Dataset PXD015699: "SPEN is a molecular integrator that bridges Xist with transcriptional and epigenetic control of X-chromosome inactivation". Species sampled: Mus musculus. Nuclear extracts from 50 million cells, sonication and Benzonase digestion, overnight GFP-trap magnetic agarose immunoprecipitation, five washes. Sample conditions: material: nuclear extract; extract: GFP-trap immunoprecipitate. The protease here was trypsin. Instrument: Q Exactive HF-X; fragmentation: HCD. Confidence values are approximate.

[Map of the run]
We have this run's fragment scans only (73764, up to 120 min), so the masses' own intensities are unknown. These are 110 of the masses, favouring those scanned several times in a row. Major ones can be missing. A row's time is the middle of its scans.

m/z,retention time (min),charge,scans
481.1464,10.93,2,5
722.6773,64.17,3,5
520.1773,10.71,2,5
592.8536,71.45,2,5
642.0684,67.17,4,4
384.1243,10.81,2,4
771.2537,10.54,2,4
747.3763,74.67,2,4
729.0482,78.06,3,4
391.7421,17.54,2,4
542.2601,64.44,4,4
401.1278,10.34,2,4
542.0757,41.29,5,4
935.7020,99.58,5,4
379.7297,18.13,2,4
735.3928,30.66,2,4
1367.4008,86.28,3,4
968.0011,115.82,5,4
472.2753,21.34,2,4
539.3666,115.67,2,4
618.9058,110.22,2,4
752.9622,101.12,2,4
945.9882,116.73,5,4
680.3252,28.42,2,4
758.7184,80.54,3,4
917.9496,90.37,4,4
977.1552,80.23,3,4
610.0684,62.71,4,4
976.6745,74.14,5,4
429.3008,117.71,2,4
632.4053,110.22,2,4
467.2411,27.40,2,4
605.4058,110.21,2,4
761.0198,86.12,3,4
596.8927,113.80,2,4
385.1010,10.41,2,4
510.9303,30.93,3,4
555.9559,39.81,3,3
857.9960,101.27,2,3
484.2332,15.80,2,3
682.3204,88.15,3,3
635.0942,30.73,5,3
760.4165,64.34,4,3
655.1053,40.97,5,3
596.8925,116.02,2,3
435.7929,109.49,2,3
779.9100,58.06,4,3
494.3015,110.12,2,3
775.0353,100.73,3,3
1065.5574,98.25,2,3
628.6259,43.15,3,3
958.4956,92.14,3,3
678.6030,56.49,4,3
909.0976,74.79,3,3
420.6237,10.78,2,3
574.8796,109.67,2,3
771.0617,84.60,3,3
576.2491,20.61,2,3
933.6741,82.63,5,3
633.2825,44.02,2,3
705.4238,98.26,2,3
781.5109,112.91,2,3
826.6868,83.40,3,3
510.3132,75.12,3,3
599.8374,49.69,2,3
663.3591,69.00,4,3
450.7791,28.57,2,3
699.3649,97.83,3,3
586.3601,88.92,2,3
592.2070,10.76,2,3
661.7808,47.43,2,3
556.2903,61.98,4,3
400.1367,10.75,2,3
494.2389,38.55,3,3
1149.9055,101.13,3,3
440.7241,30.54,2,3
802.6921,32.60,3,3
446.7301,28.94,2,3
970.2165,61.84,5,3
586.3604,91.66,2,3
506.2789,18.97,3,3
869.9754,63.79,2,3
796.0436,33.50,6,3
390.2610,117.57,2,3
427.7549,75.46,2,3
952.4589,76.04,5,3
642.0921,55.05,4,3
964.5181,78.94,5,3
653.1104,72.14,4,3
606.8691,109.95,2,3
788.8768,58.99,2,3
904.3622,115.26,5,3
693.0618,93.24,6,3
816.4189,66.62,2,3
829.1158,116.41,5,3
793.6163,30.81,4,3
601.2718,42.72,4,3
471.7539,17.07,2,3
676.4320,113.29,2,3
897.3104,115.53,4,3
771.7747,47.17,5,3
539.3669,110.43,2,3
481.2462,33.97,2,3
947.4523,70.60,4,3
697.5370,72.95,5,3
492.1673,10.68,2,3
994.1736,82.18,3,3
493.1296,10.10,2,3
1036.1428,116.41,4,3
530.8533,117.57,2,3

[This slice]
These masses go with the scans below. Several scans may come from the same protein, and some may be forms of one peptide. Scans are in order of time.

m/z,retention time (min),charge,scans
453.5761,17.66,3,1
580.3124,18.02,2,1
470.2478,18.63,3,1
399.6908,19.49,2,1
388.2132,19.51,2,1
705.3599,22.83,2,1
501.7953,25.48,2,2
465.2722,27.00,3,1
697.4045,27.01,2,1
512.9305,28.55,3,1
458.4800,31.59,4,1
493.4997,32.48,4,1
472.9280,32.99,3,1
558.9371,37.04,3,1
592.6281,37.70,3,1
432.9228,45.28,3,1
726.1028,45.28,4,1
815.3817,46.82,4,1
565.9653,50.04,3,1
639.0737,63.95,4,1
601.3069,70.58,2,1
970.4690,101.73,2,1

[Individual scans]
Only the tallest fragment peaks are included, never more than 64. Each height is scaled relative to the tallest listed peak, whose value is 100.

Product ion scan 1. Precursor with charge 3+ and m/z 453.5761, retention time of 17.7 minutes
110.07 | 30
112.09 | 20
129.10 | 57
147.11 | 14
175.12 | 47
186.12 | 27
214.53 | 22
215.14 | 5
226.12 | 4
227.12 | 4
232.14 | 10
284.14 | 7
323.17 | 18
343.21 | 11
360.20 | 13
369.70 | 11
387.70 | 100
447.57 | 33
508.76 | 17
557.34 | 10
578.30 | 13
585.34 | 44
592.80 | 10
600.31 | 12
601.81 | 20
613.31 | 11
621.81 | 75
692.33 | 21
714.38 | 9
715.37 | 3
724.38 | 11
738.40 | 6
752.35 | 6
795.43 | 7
Candidate: VSRIEEREQGR, probability 99%
Fragment assignments: 112.09 [immonium R-NH3], 175.12 [y1], 232.14 [y2], 323.17 [y5 2+], 343.21 [b3], 360.20 [y3], 387.70 [y6 2+], 447.57 [precursor-H2O 3+], 508.76 [y8 2+], 557.34 [a5], 578.30 [y9-NH3 2+], 585.34 [b5], 592.80 [b10 2+], 621.81 [y10-NH3 2+], 714.38 [b6]

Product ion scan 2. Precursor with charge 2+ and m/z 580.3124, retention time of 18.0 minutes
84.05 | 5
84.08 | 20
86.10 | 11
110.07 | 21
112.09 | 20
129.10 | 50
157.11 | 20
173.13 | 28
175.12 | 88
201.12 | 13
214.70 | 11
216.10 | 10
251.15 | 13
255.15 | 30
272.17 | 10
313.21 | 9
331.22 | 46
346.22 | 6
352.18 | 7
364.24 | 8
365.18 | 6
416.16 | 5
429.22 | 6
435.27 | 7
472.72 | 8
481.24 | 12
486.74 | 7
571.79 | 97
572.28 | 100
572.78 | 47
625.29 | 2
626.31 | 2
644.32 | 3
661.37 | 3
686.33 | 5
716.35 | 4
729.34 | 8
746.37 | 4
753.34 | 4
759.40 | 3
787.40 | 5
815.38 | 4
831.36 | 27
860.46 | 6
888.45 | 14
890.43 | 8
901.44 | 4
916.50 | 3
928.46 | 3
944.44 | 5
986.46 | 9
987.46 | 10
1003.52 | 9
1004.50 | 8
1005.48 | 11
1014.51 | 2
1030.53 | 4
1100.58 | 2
Candidate: RLSSTGGQTPR, probability 99%
Fragment assignments: 84.05 [immonium Q-NH3], 86.10 [immonium L/I], 112.09 [immonium R-NH3], 157.11 [y1-H2O], 175.12 [y1], 216.10 [int. TGG], 255.15 [y2-NH3], 272.17 [y2], 571.79 [precursor-NH3 2+], 787.40 [b8], 860.46 [a9], 888.45 [b9], 890.43 [y9], 1003.52 [y10]

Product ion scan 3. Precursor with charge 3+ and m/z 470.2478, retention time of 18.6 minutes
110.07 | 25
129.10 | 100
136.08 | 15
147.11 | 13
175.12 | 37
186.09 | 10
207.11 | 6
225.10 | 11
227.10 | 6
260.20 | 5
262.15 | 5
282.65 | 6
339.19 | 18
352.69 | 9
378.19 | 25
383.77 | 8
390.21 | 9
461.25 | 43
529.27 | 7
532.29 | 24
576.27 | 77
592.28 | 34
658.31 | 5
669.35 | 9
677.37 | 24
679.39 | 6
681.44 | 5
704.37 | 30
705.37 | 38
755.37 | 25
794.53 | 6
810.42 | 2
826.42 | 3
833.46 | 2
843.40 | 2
Candidate: AYRNSIKDAQSR, probability 99%
Fragment assignments: 136.08 [immonium Y], 175.12 [y1], 207.11 [a2], 262.15 [y2], 352.69 [y6 2+], 390.21 [y3], 461.25 [y4], 576.27 [y5], 592.28 [b5], 669.35 [y11 2+], 677.37 [a6], 704.37 [y6], 705.37 [b6], 833.46 [b7]

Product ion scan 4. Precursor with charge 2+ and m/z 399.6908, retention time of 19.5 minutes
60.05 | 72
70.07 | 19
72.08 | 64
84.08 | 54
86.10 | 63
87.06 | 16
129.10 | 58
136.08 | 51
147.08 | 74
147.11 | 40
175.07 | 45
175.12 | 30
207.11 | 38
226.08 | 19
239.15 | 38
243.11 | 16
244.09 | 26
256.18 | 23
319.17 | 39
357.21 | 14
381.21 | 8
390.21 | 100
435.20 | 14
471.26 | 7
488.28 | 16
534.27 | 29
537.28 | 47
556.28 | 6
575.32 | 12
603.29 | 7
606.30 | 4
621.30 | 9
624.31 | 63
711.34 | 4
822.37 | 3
Candidate: SSSFASGR, probability 99%
Fragment assignments: 60.05 [a1], 147.08 [a2], 175.07 [b2], 175.12 [y1], 244.09 [b3-H2O], 319.17 [y3], 390.21 [y4], 537.28 [y5], 606.30 [y6-H2O], 624.31 [y6], 711.34 [y7]
Likely co-fragmented peptide: VRYDSSNQVK, 3+, precursor 399.21. Ions: 147.11 [y1], 256.18 [b2], 488.28 [y4], 534.27 [b4], 575.32 [y5], 621.30 [b5]

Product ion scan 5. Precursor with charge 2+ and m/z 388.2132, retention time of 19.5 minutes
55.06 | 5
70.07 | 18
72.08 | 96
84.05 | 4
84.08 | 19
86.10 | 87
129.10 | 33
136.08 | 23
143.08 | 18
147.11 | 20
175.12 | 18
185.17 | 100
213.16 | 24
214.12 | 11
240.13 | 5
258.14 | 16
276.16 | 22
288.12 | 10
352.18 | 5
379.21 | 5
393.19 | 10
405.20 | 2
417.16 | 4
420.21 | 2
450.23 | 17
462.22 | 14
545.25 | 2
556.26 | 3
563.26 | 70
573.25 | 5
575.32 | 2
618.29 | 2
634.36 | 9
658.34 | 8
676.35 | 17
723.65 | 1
Candidate: VLTGEEK, probability 98%
Fragment assignments: 72.08 [immonium V], 84.05 [immonium E-H2O], 84.08 [immonium K-NH3], 86.10 [immonium L/I], 129.10 [y1-H2O], 147.11 [y1], 185.17 [a2], 213.16 [b2], 258.14 [y2-H2O], 276.16 [y2], 288.12 [int. TGE], 379.21 [precursor-H2O 2+], 405.20 [y3], 417.16 [int. TGEE], 462.22 [y4], 545.25 [y5-H2O], 563.26 [y5], 658.34 [y6-H2O], 676.35 [y6]

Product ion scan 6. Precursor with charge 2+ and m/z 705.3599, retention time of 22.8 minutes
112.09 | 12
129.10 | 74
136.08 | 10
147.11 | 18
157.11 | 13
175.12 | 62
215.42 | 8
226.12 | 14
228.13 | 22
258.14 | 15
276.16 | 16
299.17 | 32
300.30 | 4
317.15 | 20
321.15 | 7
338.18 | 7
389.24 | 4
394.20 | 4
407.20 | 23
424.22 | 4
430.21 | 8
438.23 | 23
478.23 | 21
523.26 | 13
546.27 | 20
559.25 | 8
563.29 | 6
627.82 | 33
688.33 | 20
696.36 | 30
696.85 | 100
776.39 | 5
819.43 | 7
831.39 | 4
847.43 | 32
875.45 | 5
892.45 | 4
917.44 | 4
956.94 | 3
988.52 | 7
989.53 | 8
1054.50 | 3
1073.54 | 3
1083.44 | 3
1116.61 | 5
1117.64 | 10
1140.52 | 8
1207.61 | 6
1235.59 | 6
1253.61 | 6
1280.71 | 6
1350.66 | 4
Candidate: RLSSSSSAAPQYR, probability 99%
Fragment assignments: 112.09 [immonium R-NH3], 136.08 [immonium Y], 157.11 [y1-H2O], 175.12 [y1], 226.12 [int. PQ], 317.15 [int. SSAA], 321.15 [y2-NH3], 338.18 [y2], 424.22 [b9 2+], 546.27 [y4-NH3], 563.29 [y4], 688.33 [b7-NH3], 696.36 [precursor-H2O 2+], 696.85 [precursor-NH3 2+], 776.39 [b8], 819.43 [a9], 847.43 [b9], 1140.52 [y11], 1207.61 [a12], 1235.59 [b12], 1253.61 [y12]

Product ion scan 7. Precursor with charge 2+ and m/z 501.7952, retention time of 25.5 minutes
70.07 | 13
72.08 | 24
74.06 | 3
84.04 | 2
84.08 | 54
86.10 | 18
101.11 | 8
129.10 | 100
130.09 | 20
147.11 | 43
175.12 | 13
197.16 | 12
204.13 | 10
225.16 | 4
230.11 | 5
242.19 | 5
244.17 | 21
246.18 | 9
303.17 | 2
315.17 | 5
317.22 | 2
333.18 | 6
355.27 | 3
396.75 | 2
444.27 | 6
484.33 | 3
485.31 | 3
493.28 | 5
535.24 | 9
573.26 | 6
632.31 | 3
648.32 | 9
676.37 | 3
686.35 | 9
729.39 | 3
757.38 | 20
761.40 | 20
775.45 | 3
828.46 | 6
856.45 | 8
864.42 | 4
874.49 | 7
Candidate: KIILSDEGK, probability 99%
Fragment assignments: 84.04 [immonium E-H2O], 84.08 [immonium K-NH3], 86.10 [immonium L/I], 101.11 [a1], 129.10 [y1-H2O], 130.09 [y1-NH3], 147.11 [y1], 204.13 [y2], 225.16 [b2-NH3], 242.19 [b2], 315.17 [y3-H2O], 333.18 [y3], 355.27 [b3], 493.28 [precursor-NH3 2+], 535.24 [y5], 648.32 [y6], 761.40 [y7], 874.49 [y8]

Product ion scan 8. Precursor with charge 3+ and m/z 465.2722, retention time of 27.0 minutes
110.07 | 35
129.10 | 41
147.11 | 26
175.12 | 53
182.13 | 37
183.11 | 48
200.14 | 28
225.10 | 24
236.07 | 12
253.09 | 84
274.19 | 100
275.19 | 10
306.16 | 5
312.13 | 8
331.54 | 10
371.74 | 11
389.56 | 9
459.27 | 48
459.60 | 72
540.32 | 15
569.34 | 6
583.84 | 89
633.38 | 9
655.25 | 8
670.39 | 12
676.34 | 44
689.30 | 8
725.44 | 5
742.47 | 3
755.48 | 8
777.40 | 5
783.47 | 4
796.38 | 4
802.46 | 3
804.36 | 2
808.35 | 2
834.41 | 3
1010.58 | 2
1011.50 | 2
Candidate: QVSSHIQVLARR, probability 90%
Fragment assignments: 110.07 [immonium H], 175.12 [y1], 200.14 [a2], 225.10 [int. SH], 312.13 [int. SSH], 371.74 [y6 2+], 389.56 [y10 3+], 459.27 [precursor-H2O 3+], 459.60 [precursor-NH3 3+], 540.32 [y9 2+], 583.84 [y10 2+], 633.38 [y11 2+], 725.44 [y6-NH3], 742.47 [y6]

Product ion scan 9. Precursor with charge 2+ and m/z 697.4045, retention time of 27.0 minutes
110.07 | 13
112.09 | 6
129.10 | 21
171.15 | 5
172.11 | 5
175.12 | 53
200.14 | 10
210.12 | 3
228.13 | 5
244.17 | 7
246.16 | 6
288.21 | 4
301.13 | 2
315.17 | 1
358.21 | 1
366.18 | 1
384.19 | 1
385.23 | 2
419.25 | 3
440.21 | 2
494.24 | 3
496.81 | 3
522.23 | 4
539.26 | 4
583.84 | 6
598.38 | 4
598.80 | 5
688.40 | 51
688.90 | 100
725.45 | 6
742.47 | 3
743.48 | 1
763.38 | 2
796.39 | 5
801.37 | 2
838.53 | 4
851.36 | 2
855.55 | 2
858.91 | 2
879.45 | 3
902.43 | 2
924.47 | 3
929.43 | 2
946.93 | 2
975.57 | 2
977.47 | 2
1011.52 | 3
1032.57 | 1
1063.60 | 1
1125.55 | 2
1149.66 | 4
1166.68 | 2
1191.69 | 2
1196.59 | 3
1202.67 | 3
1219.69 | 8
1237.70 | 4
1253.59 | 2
The same neutral mass as scan 8, at another charge and at about the same time. Shared peaks include that scan's y1, y6 and y10 2+.
Candidate: QVSSHIQVLARR, probability 99%
Fragment assignments: 110.07 [immonium H], 112.09 [immonium R-NH3], 175.12 [y1], 200.14 [a2], 210.12 [b2-H2O], 228.13 [b2], 315.17 [b3], 384.19 [b4-H2O], 385.23 [y3-NH3], 496.81 [y8 2+], 522.23 [b5-NH3], 539.26 [b5], 583.84 [y10 2+], 688.40 [precursor-H2O 2+], 688.90 [precursor-NH3 2+], 725.45 [y6-NH3], 742.47 [y6], 763.38 [b7-NH3], 838.53 [y7-NH3], 855.55 [y7], 975.57 [y8-NH3], 1063.60 [b10], 1149.66 [y10-NH3], 1166.68 [y10], 1191.69 [a11], 1202.67 [b11-NH3], 1219.69 [b11]

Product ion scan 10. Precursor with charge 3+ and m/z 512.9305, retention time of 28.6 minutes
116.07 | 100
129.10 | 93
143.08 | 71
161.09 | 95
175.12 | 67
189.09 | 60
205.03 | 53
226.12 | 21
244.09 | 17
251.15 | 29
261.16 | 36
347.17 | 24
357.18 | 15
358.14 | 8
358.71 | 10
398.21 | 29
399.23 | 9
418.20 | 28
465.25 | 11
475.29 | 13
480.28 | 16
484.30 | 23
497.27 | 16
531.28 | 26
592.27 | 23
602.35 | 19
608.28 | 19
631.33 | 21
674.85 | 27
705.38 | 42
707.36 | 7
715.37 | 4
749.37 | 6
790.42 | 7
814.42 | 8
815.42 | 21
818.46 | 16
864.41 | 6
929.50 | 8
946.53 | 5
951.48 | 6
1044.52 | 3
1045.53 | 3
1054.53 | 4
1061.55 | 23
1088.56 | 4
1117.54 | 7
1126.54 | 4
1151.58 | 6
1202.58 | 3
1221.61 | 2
Candidate: STSSIDQLGHLHNK, probability 99%
Fragment assignments: 129.10 [y1-H2O], 161.09 [a2], 189.09 [b2], 261.16 [y2], 357.18 [int. IDQ], 398.21 [y3], 465.25 [y8-NH3 2+], 531.28 [y9 2+], 631.33 [y11 2+], 674.85 [y12 2+], 705.38 [y6], 818.46 [y7], 929.50 [y8-NH3], 946.53 [y8], 1044.52 [y9-NH3], 1061.55 [y9]

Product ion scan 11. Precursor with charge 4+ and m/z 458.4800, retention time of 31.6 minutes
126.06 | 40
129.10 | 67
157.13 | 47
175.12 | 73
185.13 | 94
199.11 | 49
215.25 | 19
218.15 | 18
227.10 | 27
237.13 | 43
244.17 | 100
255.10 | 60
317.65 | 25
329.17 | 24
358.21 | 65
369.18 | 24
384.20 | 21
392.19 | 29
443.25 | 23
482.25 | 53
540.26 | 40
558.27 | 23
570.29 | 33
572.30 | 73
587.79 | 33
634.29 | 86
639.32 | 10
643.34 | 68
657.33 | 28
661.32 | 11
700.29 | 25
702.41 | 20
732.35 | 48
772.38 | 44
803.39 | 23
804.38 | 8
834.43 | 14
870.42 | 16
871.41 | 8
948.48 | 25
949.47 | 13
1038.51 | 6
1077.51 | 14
Candidate: VHFSSVPENEDSSLKR, probability 99%
Fragment assignments: 175.12 [y1], 237.13 [b2], 329.17 [b6 2+], 384.20 [b3], 392.19 [y10 3+], 540.26 [b5-H2O], 558.27 [b5], 587.79 [y10 2+], 639.32 [b6-H2O], 657.33 [b6], 834.43 [y7], 948.48 [y8], 1077.51 [y9]

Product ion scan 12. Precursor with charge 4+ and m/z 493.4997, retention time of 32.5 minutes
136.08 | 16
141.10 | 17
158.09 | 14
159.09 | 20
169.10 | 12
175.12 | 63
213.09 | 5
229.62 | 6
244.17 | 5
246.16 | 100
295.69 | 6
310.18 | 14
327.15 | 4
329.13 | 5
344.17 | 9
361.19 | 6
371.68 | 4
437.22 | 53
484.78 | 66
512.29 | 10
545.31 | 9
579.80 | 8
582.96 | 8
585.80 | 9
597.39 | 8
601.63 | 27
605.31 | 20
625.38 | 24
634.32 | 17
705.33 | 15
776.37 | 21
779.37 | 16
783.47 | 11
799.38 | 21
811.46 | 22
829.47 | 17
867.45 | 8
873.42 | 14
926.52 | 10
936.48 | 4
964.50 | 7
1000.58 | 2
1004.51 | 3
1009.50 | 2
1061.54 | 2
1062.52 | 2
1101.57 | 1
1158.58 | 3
Candidate: APGPRPLSAGMHGHFPDAR, probability 99%
Fragment assignments: 141.10 [a2], 158.09 [y1-NH3], 169.10 [b2], 175.12 [y1], 213.09 [int. PD], 229.62 [y4 2+], 246.16 [y2], 371.68 [y6 2+], 601.63 [y17 3+], 605.31 [y5], 799.38 [y7], 829.47 [b9-H2O]

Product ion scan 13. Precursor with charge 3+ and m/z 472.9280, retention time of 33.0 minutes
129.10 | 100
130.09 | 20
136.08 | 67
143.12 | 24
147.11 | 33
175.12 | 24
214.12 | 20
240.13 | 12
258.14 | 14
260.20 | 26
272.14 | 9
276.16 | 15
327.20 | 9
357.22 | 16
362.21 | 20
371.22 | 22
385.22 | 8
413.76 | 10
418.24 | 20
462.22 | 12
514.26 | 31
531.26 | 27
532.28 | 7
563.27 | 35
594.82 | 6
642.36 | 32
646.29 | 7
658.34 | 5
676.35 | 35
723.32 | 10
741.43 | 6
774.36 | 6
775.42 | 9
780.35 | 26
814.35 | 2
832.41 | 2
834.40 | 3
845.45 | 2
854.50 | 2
Relative to scan 5, this peptide measures about 641.35 Da heavier. Recurring here: that scan's y1, y2, y4, y5 and y6. Shifted by that mass: that scan's b2 to 854.50 (b7 here).
Candidate: RDLEKVLTGEEK, probability 99%
Fragment assignments: 129.10 [y1-H2O], 130.09 [y1-NH3], 147.11 [y1], 258.14 [y2-H2O], 272.14 [b2], 276.16 [y2], 357.22 [a3], 362.21 [b6-H2O 2+], 371.22 [b6 2+], 385.22 [b3], 462.22 [y4], 514.26 [b4], 563.27 [y5], 642.36 [b5], 658.34 [y6-H2O], 676.35 [y6], 741.43 [b6], 775.42 [y7], 854.50 [b7]

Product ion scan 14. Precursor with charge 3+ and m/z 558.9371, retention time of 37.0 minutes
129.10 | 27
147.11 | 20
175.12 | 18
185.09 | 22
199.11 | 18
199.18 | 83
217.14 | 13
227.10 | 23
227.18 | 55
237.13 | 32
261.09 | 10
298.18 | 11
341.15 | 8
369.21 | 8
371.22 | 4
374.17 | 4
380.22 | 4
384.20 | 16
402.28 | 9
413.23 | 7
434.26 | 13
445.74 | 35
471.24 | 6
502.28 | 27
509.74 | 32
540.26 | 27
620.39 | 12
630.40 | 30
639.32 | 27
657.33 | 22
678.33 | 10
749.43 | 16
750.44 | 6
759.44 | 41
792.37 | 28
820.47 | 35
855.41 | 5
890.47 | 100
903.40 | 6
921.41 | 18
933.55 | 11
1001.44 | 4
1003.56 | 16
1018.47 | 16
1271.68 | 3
Against scan 11, the neutral mass is about 156.10 Da lighter. The peaks in common include scan 11's b2, b3 and b6. Shifted by that mass, divided by the ion's charge: scan 11's y7 to 678.33 (y6 here), y8 to 792.37 (y7 here), y9 to 921.41 (y8 here), y10 2+ to 509.74 (y9 2+ here).
Candidate: VHFSSVPENEDSSLK, probability 99%
Fragment assignments: 129.10 [y1-H2O], 147.11 [y1], 237.13 [b2], 341.15 [int. PEN], 384.20 [b3], 434.26 [y4], 471.24 [b4], 509.74 [y9 2+], 540.26 [b5-H2O], 639.32 [b6-H2O], 657.33 [b6], 678.33 [y6], 792.37 [y7], 903.40 [y8-H2O], 921.41 [y8], 1001.44 [y9-NH3], 1018.47 [y9]
Likely co-fragmented peptide: ILMEVEKVR, 2+, precursor 558.83. Ions: 175.12 [y1], 227.18 [b2], 402.28 [y3], 630.40 [y5], 759.44 [y6], 890.47 [y7], 1003.56 [y8]

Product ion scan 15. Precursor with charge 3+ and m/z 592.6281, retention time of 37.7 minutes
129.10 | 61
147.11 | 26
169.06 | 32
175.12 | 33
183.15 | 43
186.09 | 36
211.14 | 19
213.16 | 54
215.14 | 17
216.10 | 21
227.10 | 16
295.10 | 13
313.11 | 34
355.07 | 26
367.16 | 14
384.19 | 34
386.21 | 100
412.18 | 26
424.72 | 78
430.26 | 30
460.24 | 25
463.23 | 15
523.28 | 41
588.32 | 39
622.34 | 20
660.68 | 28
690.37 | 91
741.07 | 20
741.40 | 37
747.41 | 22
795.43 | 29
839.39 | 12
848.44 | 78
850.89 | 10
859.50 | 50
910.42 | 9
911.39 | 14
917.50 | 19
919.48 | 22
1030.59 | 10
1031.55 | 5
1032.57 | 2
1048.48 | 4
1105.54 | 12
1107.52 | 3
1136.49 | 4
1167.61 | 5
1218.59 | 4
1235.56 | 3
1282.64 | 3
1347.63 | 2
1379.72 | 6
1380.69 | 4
Candidate: QSNVELGEAPEVHPGGR, probability 99%
Fragment assignments: 175.12 [y1], 216.10 [b2], 313.11 [b3-NH3], 386.21 [y4], 412.18 [b4-NH3], 424.72 [y8 2+], 460.24 [y9 2+], 463.23 [int. PEVH], 523.28 [y5], 622.34 [y6], 839.39 [b8-H2O], 848.44 [y8], 910.42 [b9-H2O], 919.48 [y9], 1105.54 [y11]

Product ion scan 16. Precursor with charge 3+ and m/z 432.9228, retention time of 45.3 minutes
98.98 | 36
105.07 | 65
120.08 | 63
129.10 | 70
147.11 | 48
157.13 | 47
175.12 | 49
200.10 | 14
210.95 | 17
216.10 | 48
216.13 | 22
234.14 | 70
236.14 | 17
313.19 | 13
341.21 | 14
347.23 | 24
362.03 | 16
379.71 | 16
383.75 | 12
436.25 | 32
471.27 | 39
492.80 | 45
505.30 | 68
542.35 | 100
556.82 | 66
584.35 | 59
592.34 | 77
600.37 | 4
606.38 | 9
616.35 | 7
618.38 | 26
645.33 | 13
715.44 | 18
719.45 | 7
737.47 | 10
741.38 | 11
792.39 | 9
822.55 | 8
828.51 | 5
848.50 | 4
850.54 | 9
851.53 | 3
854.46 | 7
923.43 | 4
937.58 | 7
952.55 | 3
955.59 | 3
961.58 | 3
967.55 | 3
Candidate: LAQLLSRPGWR, probability 99%
Fragment assignments: 157.13 [a2], 175.12 [y1], 313.19 [b3], 379.71 [y6 2+], 436.25 [y7 2+], 492.80 [y8 2+], 556.82 [y9 2+], 592.34 [y10 2+], 741.38 [y6-NH3], 854.46 [y7-NH3], 967.55 [y8-NH3]
Likely co-fragmented peptide: SQVRLPLGTLSK, 3+, precursor 433.60. Ions: 147.11 [y1], 216.10 [b2], 234.14 [y2], 347.23 [y3], 471.27 [b4], 505.30 [y5], 584.35 [b5], 618.38 [y6], 715.44 [y7], 828.51 [y8]

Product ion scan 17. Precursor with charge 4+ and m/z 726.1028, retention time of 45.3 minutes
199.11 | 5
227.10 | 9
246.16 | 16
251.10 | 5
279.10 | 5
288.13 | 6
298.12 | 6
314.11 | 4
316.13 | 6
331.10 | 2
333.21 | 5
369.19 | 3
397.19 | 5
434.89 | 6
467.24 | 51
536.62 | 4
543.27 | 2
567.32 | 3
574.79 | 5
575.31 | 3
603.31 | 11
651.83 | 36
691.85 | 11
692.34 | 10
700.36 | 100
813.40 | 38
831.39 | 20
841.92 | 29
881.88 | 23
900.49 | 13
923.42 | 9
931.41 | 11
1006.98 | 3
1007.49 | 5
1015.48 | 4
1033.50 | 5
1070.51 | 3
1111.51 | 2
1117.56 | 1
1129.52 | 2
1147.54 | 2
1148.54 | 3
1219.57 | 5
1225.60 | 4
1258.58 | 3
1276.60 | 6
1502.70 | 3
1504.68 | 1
Candidate: MKETIQGTGSWGPEPPGPGTTYSNPRR, probability 90%
Fragment assignments: 199.11 [int. PE-CO], 227.10 [int. PE], 251.10 [int. YS], 434.89 [y12 3+], 467.24 [y13 3+], 574.79 [y10 2+], 603.31 [b5], 651.83 [y12 2+], 691.85 [y13-NH3 2+], 700.36 [y13 2+], 813.40 [y15 2+], 841.92 [y16 2+], 1006.98 [y19 2+], 1007.49 [y19 2+ 13C], 1015.48 [b10-H2O], 1033.50 [b10], 1219.57 [b11], 1258.58 [b12-H2O], 1276.60 [b12], 1502.70 [b14]

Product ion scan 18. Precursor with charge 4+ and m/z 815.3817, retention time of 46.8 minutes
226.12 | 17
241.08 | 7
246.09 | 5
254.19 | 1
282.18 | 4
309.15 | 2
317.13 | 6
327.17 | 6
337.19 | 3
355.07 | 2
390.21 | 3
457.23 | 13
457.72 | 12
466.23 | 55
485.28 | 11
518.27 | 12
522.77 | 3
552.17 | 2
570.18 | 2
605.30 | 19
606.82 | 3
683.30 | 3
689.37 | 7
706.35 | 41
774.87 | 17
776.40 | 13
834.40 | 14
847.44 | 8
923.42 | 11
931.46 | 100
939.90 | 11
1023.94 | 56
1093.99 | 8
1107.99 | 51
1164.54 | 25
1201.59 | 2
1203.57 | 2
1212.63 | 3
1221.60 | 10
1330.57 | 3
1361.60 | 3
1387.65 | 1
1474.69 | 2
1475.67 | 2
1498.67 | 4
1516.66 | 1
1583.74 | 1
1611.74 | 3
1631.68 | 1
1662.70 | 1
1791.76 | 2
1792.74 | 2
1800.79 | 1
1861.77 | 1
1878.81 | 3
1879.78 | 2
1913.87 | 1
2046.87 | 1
Candidate: MNAVDSVHSADSRYEESPAPALPQTSGASQR, probability 90%
Fragment assignments: 226.12 [int. PQ], 246.09 [b2], 282.18 [int. PAL], 309.15 [int. PQT-H2O], 317.13 [b3], 327.17 [int. PQT], 337.19 [int. PAPA], 390.21 [y3], 457.23 [y9-H2O 2+], 457.72 [y9-NH3 2+], 466.23 [y9 2+], 518.27 [y5], 522.77 [y10 2+], 605.30 [y6], 606.82 [y12 2+], 706.35 [y7], 834.40 [y8], 931.46 [y9], 939.90 [b17 2+], 1023.94 [b19 2+], 1107.99 [b21 2+], 1164.54 [b22 2+], 1212.63 [y12], 1516.66 [b14-NH3], 1662.70 [b15], 1791.76 [b16], 1861.77 [b17-NH3], 1878.81 [b17], 2046.87 [b19]

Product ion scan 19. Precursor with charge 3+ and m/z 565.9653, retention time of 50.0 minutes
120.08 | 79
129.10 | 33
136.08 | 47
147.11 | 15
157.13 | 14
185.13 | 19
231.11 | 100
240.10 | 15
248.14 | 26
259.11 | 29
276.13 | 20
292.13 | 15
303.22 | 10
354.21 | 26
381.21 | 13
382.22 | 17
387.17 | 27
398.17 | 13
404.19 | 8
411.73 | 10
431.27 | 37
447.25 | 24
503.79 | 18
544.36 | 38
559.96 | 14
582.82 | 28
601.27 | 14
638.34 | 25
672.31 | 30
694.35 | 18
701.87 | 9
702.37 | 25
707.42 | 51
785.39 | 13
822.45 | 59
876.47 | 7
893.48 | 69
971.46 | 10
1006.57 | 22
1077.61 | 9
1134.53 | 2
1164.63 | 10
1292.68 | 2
Candidate: QFQQSALADYIQRK, probability 99%
Fragment assignments: 120.08 [immonium F], 129.10 [y1-H2O], 136.08 [immonium Y], 147.11 [y1], 157.13 [int. AL-CO], 185.13 [int. AL], 248.14 [a2], 259.11 [b2-NH3], 276.13 [b2], 303.22 [y2], 354.21 [y5 2+], 387.17 [b3-NH3], 404.19 [b3], 411.73 [y6 2+], 431.27 [y3], 447.25 [y7 2+], 503.79 [y8 2+], 544.36 [y4], 559.96 [precursor-H2O 3+], 582.82 [y10 2+], 601.27 [b5-H2O], 638.34 [y11-NH3 2+], 672.31 [b6-H2O], 701.87 [y12-H2O 2+], 702.37 [y12-NH3 2+], 707.42 [y5], 785.39 [b7-H2O], 822.45 [y6], 893.48 [y7], 971.46 [b9-H2O], 1006.57 [y8], 1077.61 [y9], 1134.53 [b10-H2O], 1164.63 [y10]

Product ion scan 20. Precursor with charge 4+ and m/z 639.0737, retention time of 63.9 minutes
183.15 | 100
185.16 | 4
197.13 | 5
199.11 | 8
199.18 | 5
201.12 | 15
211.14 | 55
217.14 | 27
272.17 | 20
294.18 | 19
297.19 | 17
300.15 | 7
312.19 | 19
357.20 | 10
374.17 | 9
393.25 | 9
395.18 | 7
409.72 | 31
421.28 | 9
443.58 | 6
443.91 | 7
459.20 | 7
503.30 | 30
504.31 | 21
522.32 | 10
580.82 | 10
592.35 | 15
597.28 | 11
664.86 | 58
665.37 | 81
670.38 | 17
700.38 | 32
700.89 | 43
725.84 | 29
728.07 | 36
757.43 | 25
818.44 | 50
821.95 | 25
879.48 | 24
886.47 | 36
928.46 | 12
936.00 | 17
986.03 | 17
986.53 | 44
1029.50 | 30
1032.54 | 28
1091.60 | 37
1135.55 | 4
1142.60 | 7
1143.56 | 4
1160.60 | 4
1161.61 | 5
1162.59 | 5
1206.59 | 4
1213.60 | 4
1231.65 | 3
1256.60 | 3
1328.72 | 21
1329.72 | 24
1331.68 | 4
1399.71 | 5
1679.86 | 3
Candidate: WAHAVREDGLAEDTLAPEFANLK, probability 90%
Fragment assignments: 395.18 [b3], 409.72 [y7 2+], 592.35 [y5], 725.84 [b13 2+], 818.44 [y7], 1135.55 [b10], 1206.59 [b11]

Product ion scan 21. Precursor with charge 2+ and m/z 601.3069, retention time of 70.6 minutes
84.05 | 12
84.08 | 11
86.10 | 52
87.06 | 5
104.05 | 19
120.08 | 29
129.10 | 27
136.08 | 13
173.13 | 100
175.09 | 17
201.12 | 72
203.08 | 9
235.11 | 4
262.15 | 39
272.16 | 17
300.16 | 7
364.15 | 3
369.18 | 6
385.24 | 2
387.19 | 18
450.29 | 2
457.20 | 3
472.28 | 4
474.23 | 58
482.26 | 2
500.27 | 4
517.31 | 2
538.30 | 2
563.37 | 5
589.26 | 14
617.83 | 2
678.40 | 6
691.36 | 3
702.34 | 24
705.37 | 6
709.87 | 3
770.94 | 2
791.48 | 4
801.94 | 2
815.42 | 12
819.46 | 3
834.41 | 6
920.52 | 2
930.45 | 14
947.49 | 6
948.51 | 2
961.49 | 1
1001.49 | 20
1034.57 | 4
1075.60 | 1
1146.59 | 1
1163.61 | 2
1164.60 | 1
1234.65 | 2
Candidate: SLADILDPDSR, probability 99%
Fragment assignments: 86.10 [immonium L/I], 173.13 [a2], 201.12 [b2], 262.15 [y2], 272.16 [b3], 300.16 [int. LAD], 369.18 [b4-H2O], 387.19 [b4], 457.20 [y4-NH3], 472.28 [a5], 474.23 [y4], 482.26 [b5-H2O], 500.27 [b5], 589.26 [y5], 702.34 [y6], 815.42 [y7], 930.45 [y8], 1001.49 [y9]
Likely co-fragmented peptide: MATDFAENELDLFRK, 3+, precursor 600.63. Ions: 203.08 [b2], 450.29 [y3], 563.37 [y4], 678.40 [y5], 791.48 [y6], 920.52 [y7], 1034.57 [y8]

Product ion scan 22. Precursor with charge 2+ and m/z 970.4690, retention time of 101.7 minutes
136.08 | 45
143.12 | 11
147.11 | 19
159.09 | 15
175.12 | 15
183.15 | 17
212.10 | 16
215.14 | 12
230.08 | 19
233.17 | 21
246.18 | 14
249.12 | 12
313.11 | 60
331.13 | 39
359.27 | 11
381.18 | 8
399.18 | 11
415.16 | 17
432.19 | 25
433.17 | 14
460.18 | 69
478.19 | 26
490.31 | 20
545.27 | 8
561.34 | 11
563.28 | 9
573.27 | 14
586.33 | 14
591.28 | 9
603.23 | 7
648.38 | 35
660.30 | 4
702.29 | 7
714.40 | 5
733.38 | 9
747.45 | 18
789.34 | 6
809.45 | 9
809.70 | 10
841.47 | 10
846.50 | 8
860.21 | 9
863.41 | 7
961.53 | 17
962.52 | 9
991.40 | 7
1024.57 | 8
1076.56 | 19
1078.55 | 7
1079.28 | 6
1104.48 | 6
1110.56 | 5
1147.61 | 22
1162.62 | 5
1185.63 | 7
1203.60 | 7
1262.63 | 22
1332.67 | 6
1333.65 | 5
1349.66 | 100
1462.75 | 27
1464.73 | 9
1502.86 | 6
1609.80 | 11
Candidate: DGGTFISDADDVVSAMIVK, probability 99%
Fragment assignments: 147.11 [y1], 230.08 [b3], 246.18 [y2], 249.12 [int. TF], 313.11 [b4-H2O], 331.13 [b4], 359.27 [y3], 460.18 [b5-H2O], 478.19 [b5], 490.31 [y4], 561.34 [y5], 563.28 [a6], 573.27 [b6-H2O], 591.28 [b6], 648.38 [y6], 660.30 [b7-H2O], 747.45 [y7], 846.50 [y8], 961.53 [y9], 1076.56 [y10], 1147.61 [y11], 1262.63 [y12], 1349.66 [y13], 1462.75 [y14], 1609.80 [y15]

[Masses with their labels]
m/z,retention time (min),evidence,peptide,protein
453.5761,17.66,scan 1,VSRIEEREQGR,Shroom3
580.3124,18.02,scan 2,RLSSTGGQTPR,Iws1
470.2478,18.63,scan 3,AYRNSIKDAQSR,Shroom3
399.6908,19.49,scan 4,SSSFASGR,Shroom3
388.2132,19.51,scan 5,VLTGEEK,Iws1 (or a close relative)
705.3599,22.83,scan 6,RLSSSSSAAPQYR,Shroom3
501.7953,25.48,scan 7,KIILSDEGK,Tead1 (or a close relative)
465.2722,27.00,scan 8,QVSSHIQVLARR,Tead1 (or a close relative)
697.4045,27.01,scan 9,QVSSHIQVLARR,Tead1 (or a close relative)
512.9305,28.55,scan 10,STSSIDQLGHLHNK,Shroom3
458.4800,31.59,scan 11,VHFSSVPENEDSSLKR,Shroom3
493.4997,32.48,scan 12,APGPRPLSAGMHGHFPDAR,Shroom3
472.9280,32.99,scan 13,RDLEKVLTGEEK,Iws1
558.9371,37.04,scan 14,VHFSSVPENEDSSLK,Shroom3
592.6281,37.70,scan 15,QSNVELGEAPEVHPGGR,a variant or close relative of Shroom3
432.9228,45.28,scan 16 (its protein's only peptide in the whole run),LAQLLSRPGWR,Vps33a (rests on one peptide)
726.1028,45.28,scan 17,MKETIQGTGSWGPEPPGPGTTYSNPRR,Senp3
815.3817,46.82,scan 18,MNAVDSVHSADSRYEESPAPALPQTSGASQR,Shroom3
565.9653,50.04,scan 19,QFQQSALADYIQRK,Shroom3
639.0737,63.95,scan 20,WAHAVREDGLAEDTLAPEFANLK,Shroom3
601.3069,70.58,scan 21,SLADILDPDSR,Shroom3
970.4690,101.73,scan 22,DGGTFISDADDVVSAMIVK,Iws1

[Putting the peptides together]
- Scans 1, 3, 4, 6, 10, 11, 12, 14, 15, 18, 19, 20 and 21: 13 peptides of Protein Shroom3 (Shroom3, Q9QXN0) or of its close relatives.
- Scans 2, 5, 13 and 22: 4 peptides of Protein IWS1 homolog (Iws1, Q8C1D8). These scans cover residues 495-513 and 664-686 of its 766 residues. 1 of the peptides could also come from a close relative.
- Scans 7, 8 and 9: 2 peptides of Transcriptional enhancer factor TEF-1 (Tead1, P30051). These scans cover residues 57-65 and 89-100 of its 426 residues. Each could also come from a close relative.